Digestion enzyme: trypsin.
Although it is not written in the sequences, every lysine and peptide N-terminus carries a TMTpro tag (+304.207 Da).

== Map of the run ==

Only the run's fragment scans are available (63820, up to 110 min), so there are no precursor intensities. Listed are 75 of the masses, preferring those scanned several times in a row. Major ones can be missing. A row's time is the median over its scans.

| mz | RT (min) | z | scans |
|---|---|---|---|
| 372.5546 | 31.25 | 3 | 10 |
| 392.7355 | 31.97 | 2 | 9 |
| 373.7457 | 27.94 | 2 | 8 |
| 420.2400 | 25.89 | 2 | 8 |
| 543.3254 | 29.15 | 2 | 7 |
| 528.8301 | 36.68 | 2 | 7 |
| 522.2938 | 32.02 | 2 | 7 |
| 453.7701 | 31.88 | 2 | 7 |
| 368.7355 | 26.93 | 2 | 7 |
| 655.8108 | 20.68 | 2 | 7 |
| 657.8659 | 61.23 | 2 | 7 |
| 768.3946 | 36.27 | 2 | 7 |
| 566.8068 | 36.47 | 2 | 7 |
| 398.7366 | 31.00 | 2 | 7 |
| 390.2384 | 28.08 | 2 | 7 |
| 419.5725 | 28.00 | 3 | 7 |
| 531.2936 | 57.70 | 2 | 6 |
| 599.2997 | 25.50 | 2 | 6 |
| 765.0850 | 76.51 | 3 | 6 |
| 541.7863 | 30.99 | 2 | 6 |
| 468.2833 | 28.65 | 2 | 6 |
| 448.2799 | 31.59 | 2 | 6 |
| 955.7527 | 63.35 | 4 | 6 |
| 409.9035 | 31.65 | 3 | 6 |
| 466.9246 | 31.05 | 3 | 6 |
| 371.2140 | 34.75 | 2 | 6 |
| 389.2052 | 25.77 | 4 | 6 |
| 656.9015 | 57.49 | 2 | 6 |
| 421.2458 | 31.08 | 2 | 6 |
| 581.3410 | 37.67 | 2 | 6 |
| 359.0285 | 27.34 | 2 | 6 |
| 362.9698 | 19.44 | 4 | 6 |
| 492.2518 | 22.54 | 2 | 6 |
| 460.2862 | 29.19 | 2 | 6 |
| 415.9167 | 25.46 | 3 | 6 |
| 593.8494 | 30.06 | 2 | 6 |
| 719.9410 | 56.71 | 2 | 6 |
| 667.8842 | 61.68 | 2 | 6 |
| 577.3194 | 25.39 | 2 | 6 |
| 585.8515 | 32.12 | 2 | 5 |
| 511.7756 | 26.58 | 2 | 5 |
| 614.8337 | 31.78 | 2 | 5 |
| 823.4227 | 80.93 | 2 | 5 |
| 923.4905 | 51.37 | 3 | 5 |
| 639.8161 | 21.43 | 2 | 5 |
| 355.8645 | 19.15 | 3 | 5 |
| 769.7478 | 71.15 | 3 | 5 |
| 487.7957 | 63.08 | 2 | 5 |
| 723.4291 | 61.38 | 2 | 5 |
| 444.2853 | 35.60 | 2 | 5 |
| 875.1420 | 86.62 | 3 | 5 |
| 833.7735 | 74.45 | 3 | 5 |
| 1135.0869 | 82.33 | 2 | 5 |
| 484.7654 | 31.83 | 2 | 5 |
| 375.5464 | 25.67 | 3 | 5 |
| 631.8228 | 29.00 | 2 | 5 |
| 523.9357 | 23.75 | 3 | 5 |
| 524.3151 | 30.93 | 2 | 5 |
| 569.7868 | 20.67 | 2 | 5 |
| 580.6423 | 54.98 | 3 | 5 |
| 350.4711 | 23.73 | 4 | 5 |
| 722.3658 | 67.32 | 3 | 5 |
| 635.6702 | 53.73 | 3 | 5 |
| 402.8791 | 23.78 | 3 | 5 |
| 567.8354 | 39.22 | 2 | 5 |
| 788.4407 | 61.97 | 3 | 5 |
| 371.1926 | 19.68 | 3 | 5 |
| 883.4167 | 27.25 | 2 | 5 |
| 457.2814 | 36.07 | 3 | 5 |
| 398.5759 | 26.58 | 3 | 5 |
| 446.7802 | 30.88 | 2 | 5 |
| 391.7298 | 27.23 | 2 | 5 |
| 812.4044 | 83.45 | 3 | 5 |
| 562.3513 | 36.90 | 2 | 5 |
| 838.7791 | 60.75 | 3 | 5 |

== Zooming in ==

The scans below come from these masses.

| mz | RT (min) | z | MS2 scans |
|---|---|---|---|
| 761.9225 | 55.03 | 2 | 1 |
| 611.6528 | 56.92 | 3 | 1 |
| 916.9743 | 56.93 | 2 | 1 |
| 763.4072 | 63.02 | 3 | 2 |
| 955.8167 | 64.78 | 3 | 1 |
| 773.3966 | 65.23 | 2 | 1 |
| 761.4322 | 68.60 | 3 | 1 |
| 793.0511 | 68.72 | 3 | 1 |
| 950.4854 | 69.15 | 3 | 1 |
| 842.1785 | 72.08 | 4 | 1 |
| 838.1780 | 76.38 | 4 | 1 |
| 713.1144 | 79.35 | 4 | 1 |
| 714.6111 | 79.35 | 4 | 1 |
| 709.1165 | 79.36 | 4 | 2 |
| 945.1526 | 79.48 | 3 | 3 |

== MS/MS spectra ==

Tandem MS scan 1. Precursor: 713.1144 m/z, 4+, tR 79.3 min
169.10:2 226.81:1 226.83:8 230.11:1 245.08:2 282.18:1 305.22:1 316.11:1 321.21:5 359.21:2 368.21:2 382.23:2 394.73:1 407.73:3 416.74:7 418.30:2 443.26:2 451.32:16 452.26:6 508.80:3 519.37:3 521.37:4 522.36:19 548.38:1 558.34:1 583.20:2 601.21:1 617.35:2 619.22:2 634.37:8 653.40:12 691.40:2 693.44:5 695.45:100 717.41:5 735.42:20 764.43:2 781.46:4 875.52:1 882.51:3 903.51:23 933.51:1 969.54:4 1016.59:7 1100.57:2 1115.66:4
Interpretation: LTDTPAIVSTDADEM[Oxidation]STQMAK
ID confidence: 99%
Ion assignments: {"169.10": "internal PA", "230.11": "internal TQ", "245.08": "internal DE", "282.18": "internal PAI", "305.22": "intact tag", "316.11": "internal ADE", "418.30": "b_1", "451.32": "y_1", "522.36": "y_2", "634.37": "b_3", "653.40": "y_3", "717.41": "b_4-H2O", "735.42": "b_4", "764.43": "y_4-NH3", "781.46": "y_4", "875.52": "a_6", "882.51": "y_5", "903.51": "b_6", "969.54": "y_6", "1016.59": "b_7", "1115.66": "b_8"}

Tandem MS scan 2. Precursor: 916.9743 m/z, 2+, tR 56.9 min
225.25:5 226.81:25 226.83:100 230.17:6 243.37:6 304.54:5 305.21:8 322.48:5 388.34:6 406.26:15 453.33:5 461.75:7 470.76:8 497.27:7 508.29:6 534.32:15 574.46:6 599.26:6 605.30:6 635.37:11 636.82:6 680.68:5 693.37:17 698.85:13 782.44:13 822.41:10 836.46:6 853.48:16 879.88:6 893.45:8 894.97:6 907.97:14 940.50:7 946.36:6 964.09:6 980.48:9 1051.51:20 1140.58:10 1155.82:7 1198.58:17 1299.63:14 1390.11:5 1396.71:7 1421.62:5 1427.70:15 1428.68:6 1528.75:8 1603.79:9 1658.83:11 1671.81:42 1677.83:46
Interpretation: TQTFASAEANAVYR
ID confidence: 99%
Ion assignments: {"305.21": "intact tag", "406.26": "b_1", "508.29": "y_4", "534.32": "b_2", "605.30": "y_5-NH3", "635.37": "b_3", "693.37": "y_6", "782.44": "b_4", "822.41": "y_7", "836.46": "b_5-NH3", "853.48": "b_5", "893.45": "y_8", "907.97": "prec-H2O^2+", "940.50": "b_6", "980.48": "y_9", "1051.51": "y_10", "1140.58": "b_8", "1198.58": "y_11", "1299.63": "y_12", "1396.71": "b_11", "1427.70": "y_13", "1658.83": "b_13"}

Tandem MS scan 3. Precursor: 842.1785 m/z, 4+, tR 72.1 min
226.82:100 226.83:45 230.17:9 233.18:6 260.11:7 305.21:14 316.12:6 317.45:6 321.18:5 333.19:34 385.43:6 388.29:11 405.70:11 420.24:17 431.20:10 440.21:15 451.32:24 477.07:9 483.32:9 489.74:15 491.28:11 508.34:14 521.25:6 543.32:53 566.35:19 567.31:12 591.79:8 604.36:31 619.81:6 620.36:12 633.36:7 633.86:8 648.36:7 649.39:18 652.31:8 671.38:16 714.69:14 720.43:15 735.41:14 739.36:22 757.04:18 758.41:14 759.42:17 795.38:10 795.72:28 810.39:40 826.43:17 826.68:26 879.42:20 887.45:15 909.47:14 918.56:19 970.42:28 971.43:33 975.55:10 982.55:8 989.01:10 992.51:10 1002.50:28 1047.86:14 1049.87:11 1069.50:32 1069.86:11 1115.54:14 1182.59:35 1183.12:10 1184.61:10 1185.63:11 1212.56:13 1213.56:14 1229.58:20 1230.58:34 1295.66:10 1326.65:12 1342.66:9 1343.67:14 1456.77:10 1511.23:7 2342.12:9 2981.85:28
Interpretation: DALMQEYDDKWHQDGLVM[Oxidation]DK
ID confidence: 99%
Ion assignments: {"305.21": "intact tag", "420.24": "b_1", "451.32": "y_1", "491.28": "b_2", "566.35": "y_2", "604.36": "b_3", "649.39": "y_3-CH4SO", "735.41": "b_4", "757.04": "b_13^3+", "795.38": "b_14^3+", "795.72": "b_14^3+ iso1", "909.47": "b_10^2+", "918.56": "y_6-CH4SO", "982.55": "y_6", "992.51": "b_6", "1002.50": "b_11^2+", "1212.56": "b_15-NH3^2+"}

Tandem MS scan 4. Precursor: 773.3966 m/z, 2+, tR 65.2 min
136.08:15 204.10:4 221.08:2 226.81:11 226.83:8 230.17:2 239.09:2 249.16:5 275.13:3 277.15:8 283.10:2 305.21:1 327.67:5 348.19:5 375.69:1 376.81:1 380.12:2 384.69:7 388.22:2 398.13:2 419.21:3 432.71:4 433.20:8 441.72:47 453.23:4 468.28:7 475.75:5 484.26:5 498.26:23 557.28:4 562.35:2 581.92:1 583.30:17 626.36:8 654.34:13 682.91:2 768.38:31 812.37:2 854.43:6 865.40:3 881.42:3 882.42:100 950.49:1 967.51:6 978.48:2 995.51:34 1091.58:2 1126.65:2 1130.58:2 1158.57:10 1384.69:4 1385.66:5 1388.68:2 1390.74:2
Interpretation: YDANNIYLAAN
ID confidence: 99%
Ion assignments: {"136.08": "imm Y", "204.10": "y_2", "249.16": "internal IY-CO", "275.13": "y_3", "277.15": "internal IY", "305.21": "intact tag", "348.19": "internal YLA", "388.22": "y_4", "468.28": "b_1", "583.30": "b_2", "654.34": "b_3", "768.38": "b_4", "854.43": "a_5", "865.40": "b_5-NH3", "882.42": "b_5", "967.51": "a_6", "978.48": "b_6-NH3", "995.51": "b_6", "1130.58": "a_7", "1158.57": "b_7"}

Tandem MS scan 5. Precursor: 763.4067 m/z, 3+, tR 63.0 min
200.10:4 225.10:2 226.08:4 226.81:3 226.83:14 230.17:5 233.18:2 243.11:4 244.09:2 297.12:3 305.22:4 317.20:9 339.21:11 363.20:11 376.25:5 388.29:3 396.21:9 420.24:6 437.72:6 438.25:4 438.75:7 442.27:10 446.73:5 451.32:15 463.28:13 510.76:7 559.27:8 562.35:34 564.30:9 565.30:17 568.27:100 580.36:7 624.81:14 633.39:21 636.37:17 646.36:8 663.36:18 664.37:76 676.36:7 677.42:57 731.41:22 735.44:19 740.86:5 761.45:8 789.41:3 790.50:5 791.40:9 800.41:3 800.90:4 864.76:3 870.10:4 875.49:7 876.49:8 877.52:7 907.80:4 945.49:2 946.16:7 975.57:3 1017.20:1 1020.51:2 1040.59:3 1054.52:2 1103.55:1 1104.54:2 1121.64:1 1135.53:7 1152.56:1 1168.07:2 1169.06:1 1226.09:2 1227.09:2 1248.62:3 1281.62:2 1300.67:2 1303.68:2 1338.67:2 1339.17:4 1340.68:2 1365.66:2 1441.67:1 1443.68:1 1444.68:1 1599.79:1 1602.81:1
Interpretation: HYADTQDLYSLPEK
ID confidence: 99%
Ion assignments: {"244.09": "internal QD", "305.22": "intact tag", "339.21": "y_3^2+", "396.21": "b_4^2+", "437.72": "b_5-H2O^2+", "442.27": "b_1", "446.73": "b_5^2+", "451.32": "y_1", "510.76": "b_6^2+", "559.27": "b_7-H2O^2+", "562.35": "y_2-H2O", "568.27": "b_7^2+", "580.36": "y_2", "624.81": "b_8^2+", "677.42": "y_3", "740.86": "b_10-H2O^2+", "790.50": "y_4", "791.40": "b_4", "1020.51": "b_6", "1040.59": "y_6", "1135.53": "b_7", "1248.62": "b_8"}

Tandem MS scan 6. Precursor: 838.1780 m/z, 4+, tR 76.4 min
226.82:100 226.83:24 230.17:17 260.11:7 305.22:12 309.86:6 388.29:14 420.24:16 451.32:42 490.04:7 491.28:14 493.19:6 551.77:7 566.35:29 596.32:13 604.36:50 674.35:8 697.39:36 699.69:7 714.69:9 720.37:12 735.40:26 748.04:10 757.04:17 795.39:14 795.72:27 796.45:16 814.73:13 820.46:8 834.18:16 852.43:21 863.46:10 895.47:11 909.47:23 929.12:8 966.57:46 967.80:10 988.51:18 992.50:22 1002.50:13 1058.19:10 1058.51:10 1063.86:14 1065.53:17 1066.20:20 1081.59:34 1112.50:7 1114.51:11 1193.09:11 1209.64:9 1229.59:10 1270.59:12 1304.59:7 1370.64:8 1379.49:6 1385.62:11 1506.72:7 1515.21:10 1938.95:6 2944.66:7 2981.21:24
Against scan 3, this peptide measures about 16.00 Da lighter. Shared peaks include scan 3's b_4, b_6, b_10^2+, b_11^2+, b_13^3+, b_14^3+, y_1 and y_2. Moved by the same mass: that scan's y_6 to 966.57.
Interpretation: DALMQEYDDKWHQDGLVMDK
ID confidence: 99%
Ion assignments: {"260.11": "internal MQ", "305.22": "intact tag", "420.24": "b_1", "451.32": "y_1", "491.28": "b_2", "566.35": "y_2", "596.32": "y_8-H2O^2+", "604.36": "b_3", "697.39": "y_3", "735.40": "b_4", "757.04": "b_13^3+", "795.39": "b_14^3+", "795.72": "b_14^3+ iso1", "796.45": "y_4", "863.46": "b_5", "909.47": "b_10^2+", "966.57": "y_6", "992.50": "b_6", "1002.50": "b_11^2+", "1081.59": "y_7", "1209.64": "y_8", "1270.59": "b_8", "1385.62": "b_9"}

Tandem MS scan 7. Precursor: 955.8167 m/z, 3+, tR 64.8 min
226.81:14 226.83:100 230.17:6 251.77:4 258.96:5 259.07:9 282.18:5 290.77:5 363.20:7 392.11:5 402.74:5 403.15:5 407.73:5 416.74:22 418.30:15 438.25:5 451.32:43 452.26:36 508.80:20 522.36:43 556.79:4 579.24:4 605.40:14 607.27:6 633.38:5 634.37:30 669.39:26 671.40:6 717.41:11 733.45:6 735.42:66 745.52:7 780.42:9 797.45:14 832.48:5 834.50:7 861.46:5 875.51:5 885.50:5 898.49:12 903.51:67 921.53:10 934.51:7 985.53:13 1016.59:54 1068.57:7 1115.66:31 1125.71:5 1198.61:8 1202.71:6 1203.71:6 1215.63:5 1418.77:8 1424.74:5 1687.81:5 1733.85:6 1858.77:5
Compared with scan 1, this peptide measures about 16.00 Da heavier. The peaks in common include that scan's b_1, b_3, b_4, b_6, b_7, b_8, y_1 and y_2. Moved by the same mass: that scan's y_3 to 669.39, y_4 to 797.45, y_5 to 898.49, y_6 to 985.53.
Interpretation: LTDTPAIVSTDADEM[Oxidation]STQM[Oxidation]AK
ID confidence: 99%
Ion assignments: {"282.18": "internal PAI", "392.11": "internal DEM[Oxidation]", "403.15": "internal TDAD", "418.30": "b_1", "451.32": "y_1", "522.36": "y_2", "605.40": "y_3-CH4SO", "634.37": "b_3", "669.39": "y_3", "717.41": "b_4-H2O", "733.45": "y_4-CH4SO", "735.42": "b_4", "780.42": "y_4-NH3", "797.45": "y_4", "832.48": "b_5", "834.50": "y_5-CH4SO", "875.51": "a_6", "885.50": "b_6-H2O", "898.49": "y_5", "903.51": "b_6", "921.53": "y_6-CH4SO", "985.53": "y_6", "1016.59": "b_7", "1068.57": "y_7-CH4SO", "1115.66": "b_8", "1202.71": "b_9", "1203.71": "b_9 iso1", "1418.77": "b_11"}

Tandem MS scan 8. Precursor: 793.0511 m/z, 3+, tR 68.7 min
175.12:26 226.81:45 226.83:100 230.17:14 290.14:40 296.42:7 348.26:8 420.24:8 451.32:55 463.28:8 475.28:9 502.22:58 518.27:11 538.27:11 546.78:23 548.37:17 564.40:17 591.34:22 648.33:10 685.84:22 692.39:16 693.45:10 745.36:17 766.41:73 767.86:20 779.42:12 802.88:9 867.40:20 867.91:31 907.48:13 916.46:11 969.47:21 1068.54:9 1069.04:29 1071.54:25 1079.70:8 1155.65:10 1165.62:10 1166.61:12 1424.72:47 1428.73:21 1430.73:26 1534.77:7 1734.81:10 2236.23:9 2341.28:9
Interpretation: SAGATSQQGASFFM[Oxidation]AIPDDR
ID confidence: 90%
Ion assignments: {"175.12": "y_1", "290.14": "y_2", "463.28": "b_2", "502.22": "y_4", "591.34": "b_4", "692.39": "b_5", "779.42": "b_6", "907.48": "b_7", "916.46": "y_8-CH4SO"}

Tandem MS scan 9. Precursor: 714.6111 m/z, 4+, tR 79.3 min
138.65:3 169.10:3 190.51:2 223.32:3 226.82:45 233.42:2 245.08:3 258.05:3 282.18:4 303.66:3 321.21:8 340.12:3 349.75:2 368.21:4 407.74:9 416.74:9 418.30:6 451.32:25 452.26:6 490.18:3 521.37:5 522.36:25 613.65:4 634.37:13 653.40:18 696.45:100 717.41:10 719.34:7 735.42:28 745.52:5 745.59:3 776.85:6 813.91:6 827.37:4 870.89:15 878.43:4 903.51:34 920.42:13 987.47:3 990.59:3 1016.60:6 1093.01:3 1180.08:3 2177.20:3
Compared with scan 1, the neutral mass is about 5.99 Da heavier. The peaks in common include scan 1's b_1, b_3, b_4, b_6, b_7, y_1, y_2 and y_3.
Interpretation: LTDTPAIVSTDADEMSTQMAK + a sodium ion in place of a proton (+21.982 Da) (site open)
ID confidence: 90%
Ion assignments: {"169.10": "internal PA", "282.18": "internal PAI", "418.30": "b_1", "451.32": "y_1", "522.36": "y_2", "634.37": "b_3", "653.40": "y_3", "717.41": "b_4-H2O", "719.34": "y_10^2+", "735.42": "b_4", "776.85": "y_11^2+", "827.37": "y_12^2+", "870.89": "y_13^2+", "903.51": "b_6", "920.42": "y_14^2+", "1016.60": "b_7"}

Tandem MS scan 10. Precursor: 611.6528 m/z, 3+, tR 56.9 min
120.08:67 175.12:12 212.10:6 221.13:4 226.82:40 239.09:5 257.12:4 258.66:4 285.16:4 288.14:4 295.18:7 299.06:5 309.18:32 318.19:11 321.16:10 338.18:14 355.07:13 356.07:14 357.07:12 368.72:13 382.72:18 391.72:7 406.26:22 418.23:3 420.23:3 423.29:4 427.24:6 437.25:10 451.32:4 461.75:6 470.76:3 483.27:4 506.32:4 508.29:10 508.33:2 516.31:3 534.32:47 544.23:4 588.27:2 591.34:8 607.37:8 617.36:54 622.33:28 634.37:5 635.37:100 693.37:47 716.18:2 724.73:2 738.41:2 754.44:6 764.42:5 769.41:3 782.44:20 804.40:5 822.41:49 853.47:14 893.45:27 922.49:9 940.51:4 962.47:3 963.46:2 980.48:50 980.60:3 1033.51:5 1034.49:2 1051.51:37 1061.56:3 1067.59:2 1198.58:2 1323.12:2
Same neutral mass as scan 2, in a different charge state and at about the same time. The peaks in common include scan 2's b_6, y_4, y_6, y_7, y_8, y_9, y_10 and y_11.
Interpretation: TQTFASAEANAVYR
ID confidence: 99%
Ion assignments: {"120.08": "imm F", "175.12": "y_1", "257.12": "internal ANA", "285.16": "internal NAV", "321.16": "y_2-NH3", "338.18": "y_2", "406.26": "b_1", "420.23": "y_3-NH3", "437.25": "y_3", "506.32": "a_2", "508.29": "y_4", "516.31": "b_2-H2O", "534.32": "b_2", "607.37": "a_3", "617.36": "b_3-H2O", "622.33": "y_5", "635.37": "b_3", "693.37": "y_6", "754.44": "a_4", "764.42": "b_4-H2O", "782.44": "b_4", "804.40": "y_7-H2O", "822.41": "y_7", "853.47": "b_5", "893.45": "y_8", "922.49": "b_6-H2O", "940.51": "b_6", "962.47": "y_9-H2O", "963.46": "y_9-NH3", "980.48": "y_9", "1033.51": "y_10-H2O", "1034.49": "y_10-NH3", "1051.51": "y_10", "1198.58": "y_11"}

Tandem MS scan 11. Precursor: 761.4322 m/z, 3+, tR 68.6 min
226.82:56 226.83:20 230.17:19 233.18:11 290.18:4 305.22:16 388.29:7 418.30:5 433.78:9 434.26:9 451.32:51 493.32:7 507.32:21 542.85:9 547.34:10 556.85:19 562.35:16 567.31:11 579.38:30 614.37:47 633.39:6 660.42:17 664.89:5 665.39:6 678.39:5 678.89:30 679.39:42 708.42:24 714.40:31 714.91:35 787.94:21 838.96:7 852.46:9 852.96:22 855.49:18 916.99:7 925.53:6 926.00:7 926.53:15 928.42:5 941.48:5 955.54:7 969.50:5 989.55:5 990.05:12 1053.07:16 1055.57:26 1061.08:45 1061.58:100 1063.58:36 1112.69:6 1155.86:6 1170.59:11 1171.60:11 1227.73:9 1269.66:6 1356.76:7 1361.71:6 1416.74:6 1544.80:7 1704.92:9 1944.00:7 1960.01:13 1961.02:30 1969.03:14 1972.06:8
Interpretation: EKFVDEAFEQK
ID confidence: 99%
Ion assignments: {"305.22": "intact tag", "433.78": "b_2^2+", "434.26": "b_1", "451.32": "y_1", "507.32": "b_3^2+", "556.85": "b_4^2+", "562.35": "y_2-NH3", "579.38": "y_2", "614.37": "b_5^2+", "678.89": "b_6^2+", "679.39": "b_6^2+ iso1", "708.42": "y_3", "714.40": "b_7^2+", "714.91": "b_7^2+ iso1", "787.94": "b_8^2+", "852.46": "b_9^2+", "855.49": "y_4", "926.53": "y_5", "1055.57": "y_6", "1112.69": "b_4", "1170.59": "y_7", "1171.60": "y_7 iso1", "1227.73": "b_5", "1269.66": "y_8", "1356.76": "b_6", "1416.74": "y_9"}

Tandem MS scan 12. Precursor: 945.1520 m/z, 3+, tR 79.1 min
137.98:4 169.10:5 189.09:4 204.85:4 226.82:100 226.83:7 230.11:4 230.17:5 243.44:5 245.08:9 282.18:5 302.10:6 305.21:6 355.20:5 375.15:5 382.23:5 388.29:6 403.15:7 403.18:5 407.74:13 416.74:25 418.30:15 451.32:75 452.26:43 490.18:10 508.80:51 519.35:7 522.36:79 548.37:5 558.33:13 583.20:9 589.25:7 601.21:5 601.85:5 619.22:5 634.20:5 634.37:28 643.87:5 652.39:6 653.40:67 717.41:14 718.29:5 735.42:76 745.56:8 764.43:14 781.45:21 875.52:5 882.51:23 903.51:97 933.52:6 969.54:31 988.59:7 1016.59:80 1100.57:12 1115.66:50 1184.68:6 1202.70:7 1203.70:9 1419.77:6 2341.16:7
Relative to scan 1, the neutral mass is about 15.99 Da lighter. Recurring here: that scan's b_7, b_8, y_1, y_2, y_3, y_4, y_5 and y_6.
Interpretation: LTDTPAIVSTDADEMSTQMAK
ID confidence: 99%
Ion assignments: {"169.10": "internal PA", "189.09": "internal ST", "230.11": "internal TQ", "245.08": "internal DE", "282.18": "internal PAI", "302.10": "internal DAD", "305.21": "intact tag", "375.15": "internal STDA", "403.15": "internal TDAD", "403.18": "internal VSTD", "418.30": "b_1", "451.32": "y_1", "519.35": "b_2", "522.36": "y_2", "634.37": "b_3", "653.40": "y_3", "717.41": "b_4-H2O", "735.42": "b_4", "764.43": "y_4-NH3", "781.45": "y_4", "875.52": "a_6", "882.51": "y_5", "903.51": "b_6", "969.54": "y_6", "1016.59": "b_7", "1100.57": "y_7", "1115.66": "b_8", "1184.68": "b_9-H2O", "1202.70": "b_9", "1203.70": "b_9 iso1"}

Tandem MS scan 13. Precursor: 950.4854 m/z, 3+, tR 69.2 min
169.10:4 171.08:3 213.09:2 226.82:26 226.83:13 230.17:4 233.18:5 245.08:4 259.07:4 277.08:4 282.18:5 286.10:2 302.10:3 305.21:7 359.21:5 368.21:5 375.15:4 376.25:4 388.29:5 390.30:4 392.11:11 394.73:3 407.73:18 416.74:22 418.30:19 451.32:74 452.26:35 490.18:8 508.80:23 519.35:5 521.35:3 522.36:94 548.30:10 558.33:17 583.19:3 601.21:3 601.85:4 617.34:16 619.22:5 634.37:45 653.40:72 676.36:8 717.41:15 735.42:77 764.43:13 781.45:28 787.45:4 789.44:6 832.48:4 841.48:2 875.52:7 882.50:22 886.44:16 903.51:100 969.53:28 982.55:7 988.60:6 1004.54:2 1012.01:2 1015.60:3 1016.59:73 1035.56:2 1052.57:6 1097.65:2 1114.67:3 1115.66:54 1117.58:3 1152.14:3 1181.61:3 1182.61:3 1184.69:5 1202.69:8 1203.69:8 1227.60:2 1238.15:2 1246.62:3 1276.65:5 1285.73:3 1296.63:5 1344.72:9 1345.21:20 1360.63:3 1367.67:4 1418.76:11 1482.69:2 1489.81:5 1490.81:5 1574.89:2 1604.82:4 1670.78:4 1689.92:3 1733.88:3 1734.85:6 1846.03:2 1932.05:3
The same neutral mass as scan 1, at another charge, but 10 min earlier. The peaks in common include scan 1's b_7, b_8, y_1, y_2, y_3, y_4, y_5 and y_6.
Interpretation: LTDTPAIVSTDADEM[Oxidation]STQMAK
ID confidence: 99%
Ion assignments: {"169.10": "internal PA", "245.08": "internal DE", "259.07": "internal EM[Oxidation]-H2O", "277.08": "internal EM[Oxidation]", "282.18": "internal PAI", "302.10": "internal DAD", "305.21": "intact tag", "375.15": "internal STDA", "390.30": "a_1", "392.11": "internal DEM[Oxidation]", "418.30": "b_1", "451.32": "y_1", "519.35": "b_2", "522.36": "y_2", "634.37": "b_3", "653.40": "y_3", "717.41": "b_4-H2O", "735.42": "b_4", "764.43": "y_4-NH3", "781.45": "y_4", "832.48": "b_5", "875.52": "a_6", "882.50": "y_5", "903.51": "b_6", "969.53": "y_6", "988.60": "a_7", "1016.59": "b_7", "1052.57": "y_7-CH4SO", "1097.65": "b_8-H2O", "1115.66": "b_8", "1181.61": "y_8-CH4SO", "1182.61": "y_8-CH4SO iso1", "1184.69": "b_9-H2O", "1202.69": "b_9", "1203.69": "b_9 iso1", "1227.60": "y_8-H2O", "1285.73": "b_10-H2O", "1296.63": "y_9-CH4SO", "1360.63": "y_9", "1418.76": "b_11", "1489.81": "b_12", "1490.81": "b_12 iso1", "1604.82": "b_13", "1670.78": "y_13-CH4SO", "1733.88": "b_14"}

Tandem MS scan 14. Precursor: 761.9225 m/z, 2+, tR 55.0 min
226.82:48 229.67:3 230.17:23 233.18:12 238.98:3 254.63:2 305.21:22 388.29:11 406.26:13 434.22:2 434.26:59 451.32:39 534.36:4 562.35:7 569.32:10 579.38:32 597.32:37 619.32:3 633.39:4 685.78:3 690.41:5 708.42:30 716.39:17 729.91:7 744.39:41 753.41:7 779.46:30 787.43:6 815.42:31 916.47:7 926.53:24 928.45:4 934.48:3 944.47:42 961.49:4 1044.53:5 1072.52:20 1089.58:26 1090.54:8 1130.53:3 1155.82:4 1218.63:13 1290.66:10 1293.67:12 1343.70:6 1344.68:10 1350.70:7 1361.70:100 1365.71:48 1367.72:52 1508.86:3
Interpretation: EYFAEQK
ID confidence: 99%
Ion assignments: {"305.21": "intact tag", "406.26": "a_1", "434.26": "b_1", "451.32": "y_1", "562.35": "y_2-NH3", "569.32": "a_2", "579.38": "y_2", "597.32": "b_2", "690.41": "y_3-H2O", "708.42": "y_3", "716.39": "a_3", "744.39": "b_3", "753.41": "prec-NH3^2+", "779.46": "y_4", "787.43": "a_4", "815.42": "b_4", "916.47": "a_5", "926.53": "y_5", "944.47": "b_5", "1044.53": "a_6", "1072.52": "b_6", "1089.58": "y_6"}

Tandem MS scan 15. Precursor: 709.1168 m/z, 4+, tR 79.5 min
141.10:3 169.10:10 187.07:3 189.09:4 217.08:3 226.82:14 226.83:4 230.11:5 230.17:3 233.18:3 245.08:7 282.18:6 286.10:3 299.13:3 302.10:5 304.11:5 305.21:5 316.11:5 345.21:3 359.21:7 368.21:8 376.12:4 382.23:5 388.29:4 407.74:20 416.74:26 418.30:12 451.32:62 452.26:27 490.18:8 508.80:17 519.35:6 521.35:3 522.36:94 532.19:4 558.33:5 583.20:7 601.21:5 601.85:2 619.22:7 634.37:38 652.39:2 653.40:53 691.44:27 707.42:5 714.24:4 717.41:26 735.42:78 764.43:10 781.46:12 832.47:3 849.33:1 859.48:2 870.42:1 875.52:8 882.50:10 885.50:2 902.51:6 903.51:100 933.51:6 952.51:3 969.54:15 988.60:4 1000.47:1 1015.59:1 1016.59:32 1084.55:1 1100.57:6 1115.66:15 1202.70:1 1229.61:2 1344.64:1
Same neutral mass as scan 12, in a different charge state and at about the same time. The peaks in common include scan 12's b_9, y_1, y_2, y_3, y_4, y_5, y_6 and y_7.
Interpretation: LTDTPAIVSTDADEMSTQMAK
ID confidence: 99%
Ion assignments: {"141.10": "internal PA-CO", "169.10": "internal PA", "187.07": "internal DA", "189.09": "internal ST", "217.08": "internal TD", "230.11": "internal TQ", "245.08": "internal DE", "282.18": "internal PAI", "286.10": "internal STD-H2O", "302.10": "internal DAD", "304.11": "internal STD", "305.21": "intact tag", "316.11": "internal ADE", "376.12": "internal DEM", "418.30": "b_1", "451.32": "y_1", "519.35": "b_2", "522.36": "y_2", "634.37": "b_3", "653.40": "y_3", "707.42": "a_4", "717.41": "b_4-H2O", "735.42": "b_4", "764.43": "y_4-NH3", "781.46": "y_4", "832.47": "b_5", "875.52": "a_6", "882.50": "y_5", "885.50": "b_6-H2O", "903.51": "b_6", "952.51": "y_6-NH3", "969.54": "y_6", "988.60": "a_7", "1016.59": "b_7", "1100.57": "y_7", "1115.66": "b_8", "1202.70": "b_9", "1229.61": "y_8", "1344.64": "y_9"}

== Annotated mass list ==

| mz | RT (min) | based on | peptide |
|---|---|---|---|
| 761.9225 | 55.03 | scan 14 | EYFAEQK |
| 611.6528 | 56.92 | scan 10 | TQTFASAEANAVYR |
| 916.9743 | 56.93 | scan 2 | TQTFASAEANAVYR |
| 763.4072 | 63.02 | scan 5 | HYADTQDLYSLPEK |
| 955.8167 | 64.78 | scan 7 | LTDTPAIVSTDADEM[Oxidation]STQM[Oxidation]AK |
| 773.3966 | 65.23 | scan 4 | YDANNIYLAAN |
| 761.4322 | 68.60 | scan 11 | EKFVDEAFEQK |
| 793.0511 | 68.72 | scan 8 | SAGATSQQGASFFM[Oxidation]AIPDDR |
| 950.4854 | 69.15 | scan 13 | LTDTPAIVSTDADEM[Oxidation]STQMAK |
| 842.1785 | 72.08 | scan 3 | DALMQEYDDKWHQDGLVM[Oxidation]DK |
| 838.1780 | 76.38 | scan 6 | DALMQEYDDKWHQDGLVMDK |
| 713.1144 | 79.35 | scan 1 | LTDTPAIVSTDADEM[Oxidation]STQMAK |
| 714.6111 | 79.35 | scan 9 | LTDTPAIVSTDADEMSTQMAK with a sodium ion in place of a proton (+21.982 Da) (unlocalised) |
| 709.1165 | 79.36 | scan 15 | LTDTPAIVSTDADEMSTQMAK |
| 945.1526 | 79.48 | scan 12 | LTDTPAIVSTDADEMSTQMAK |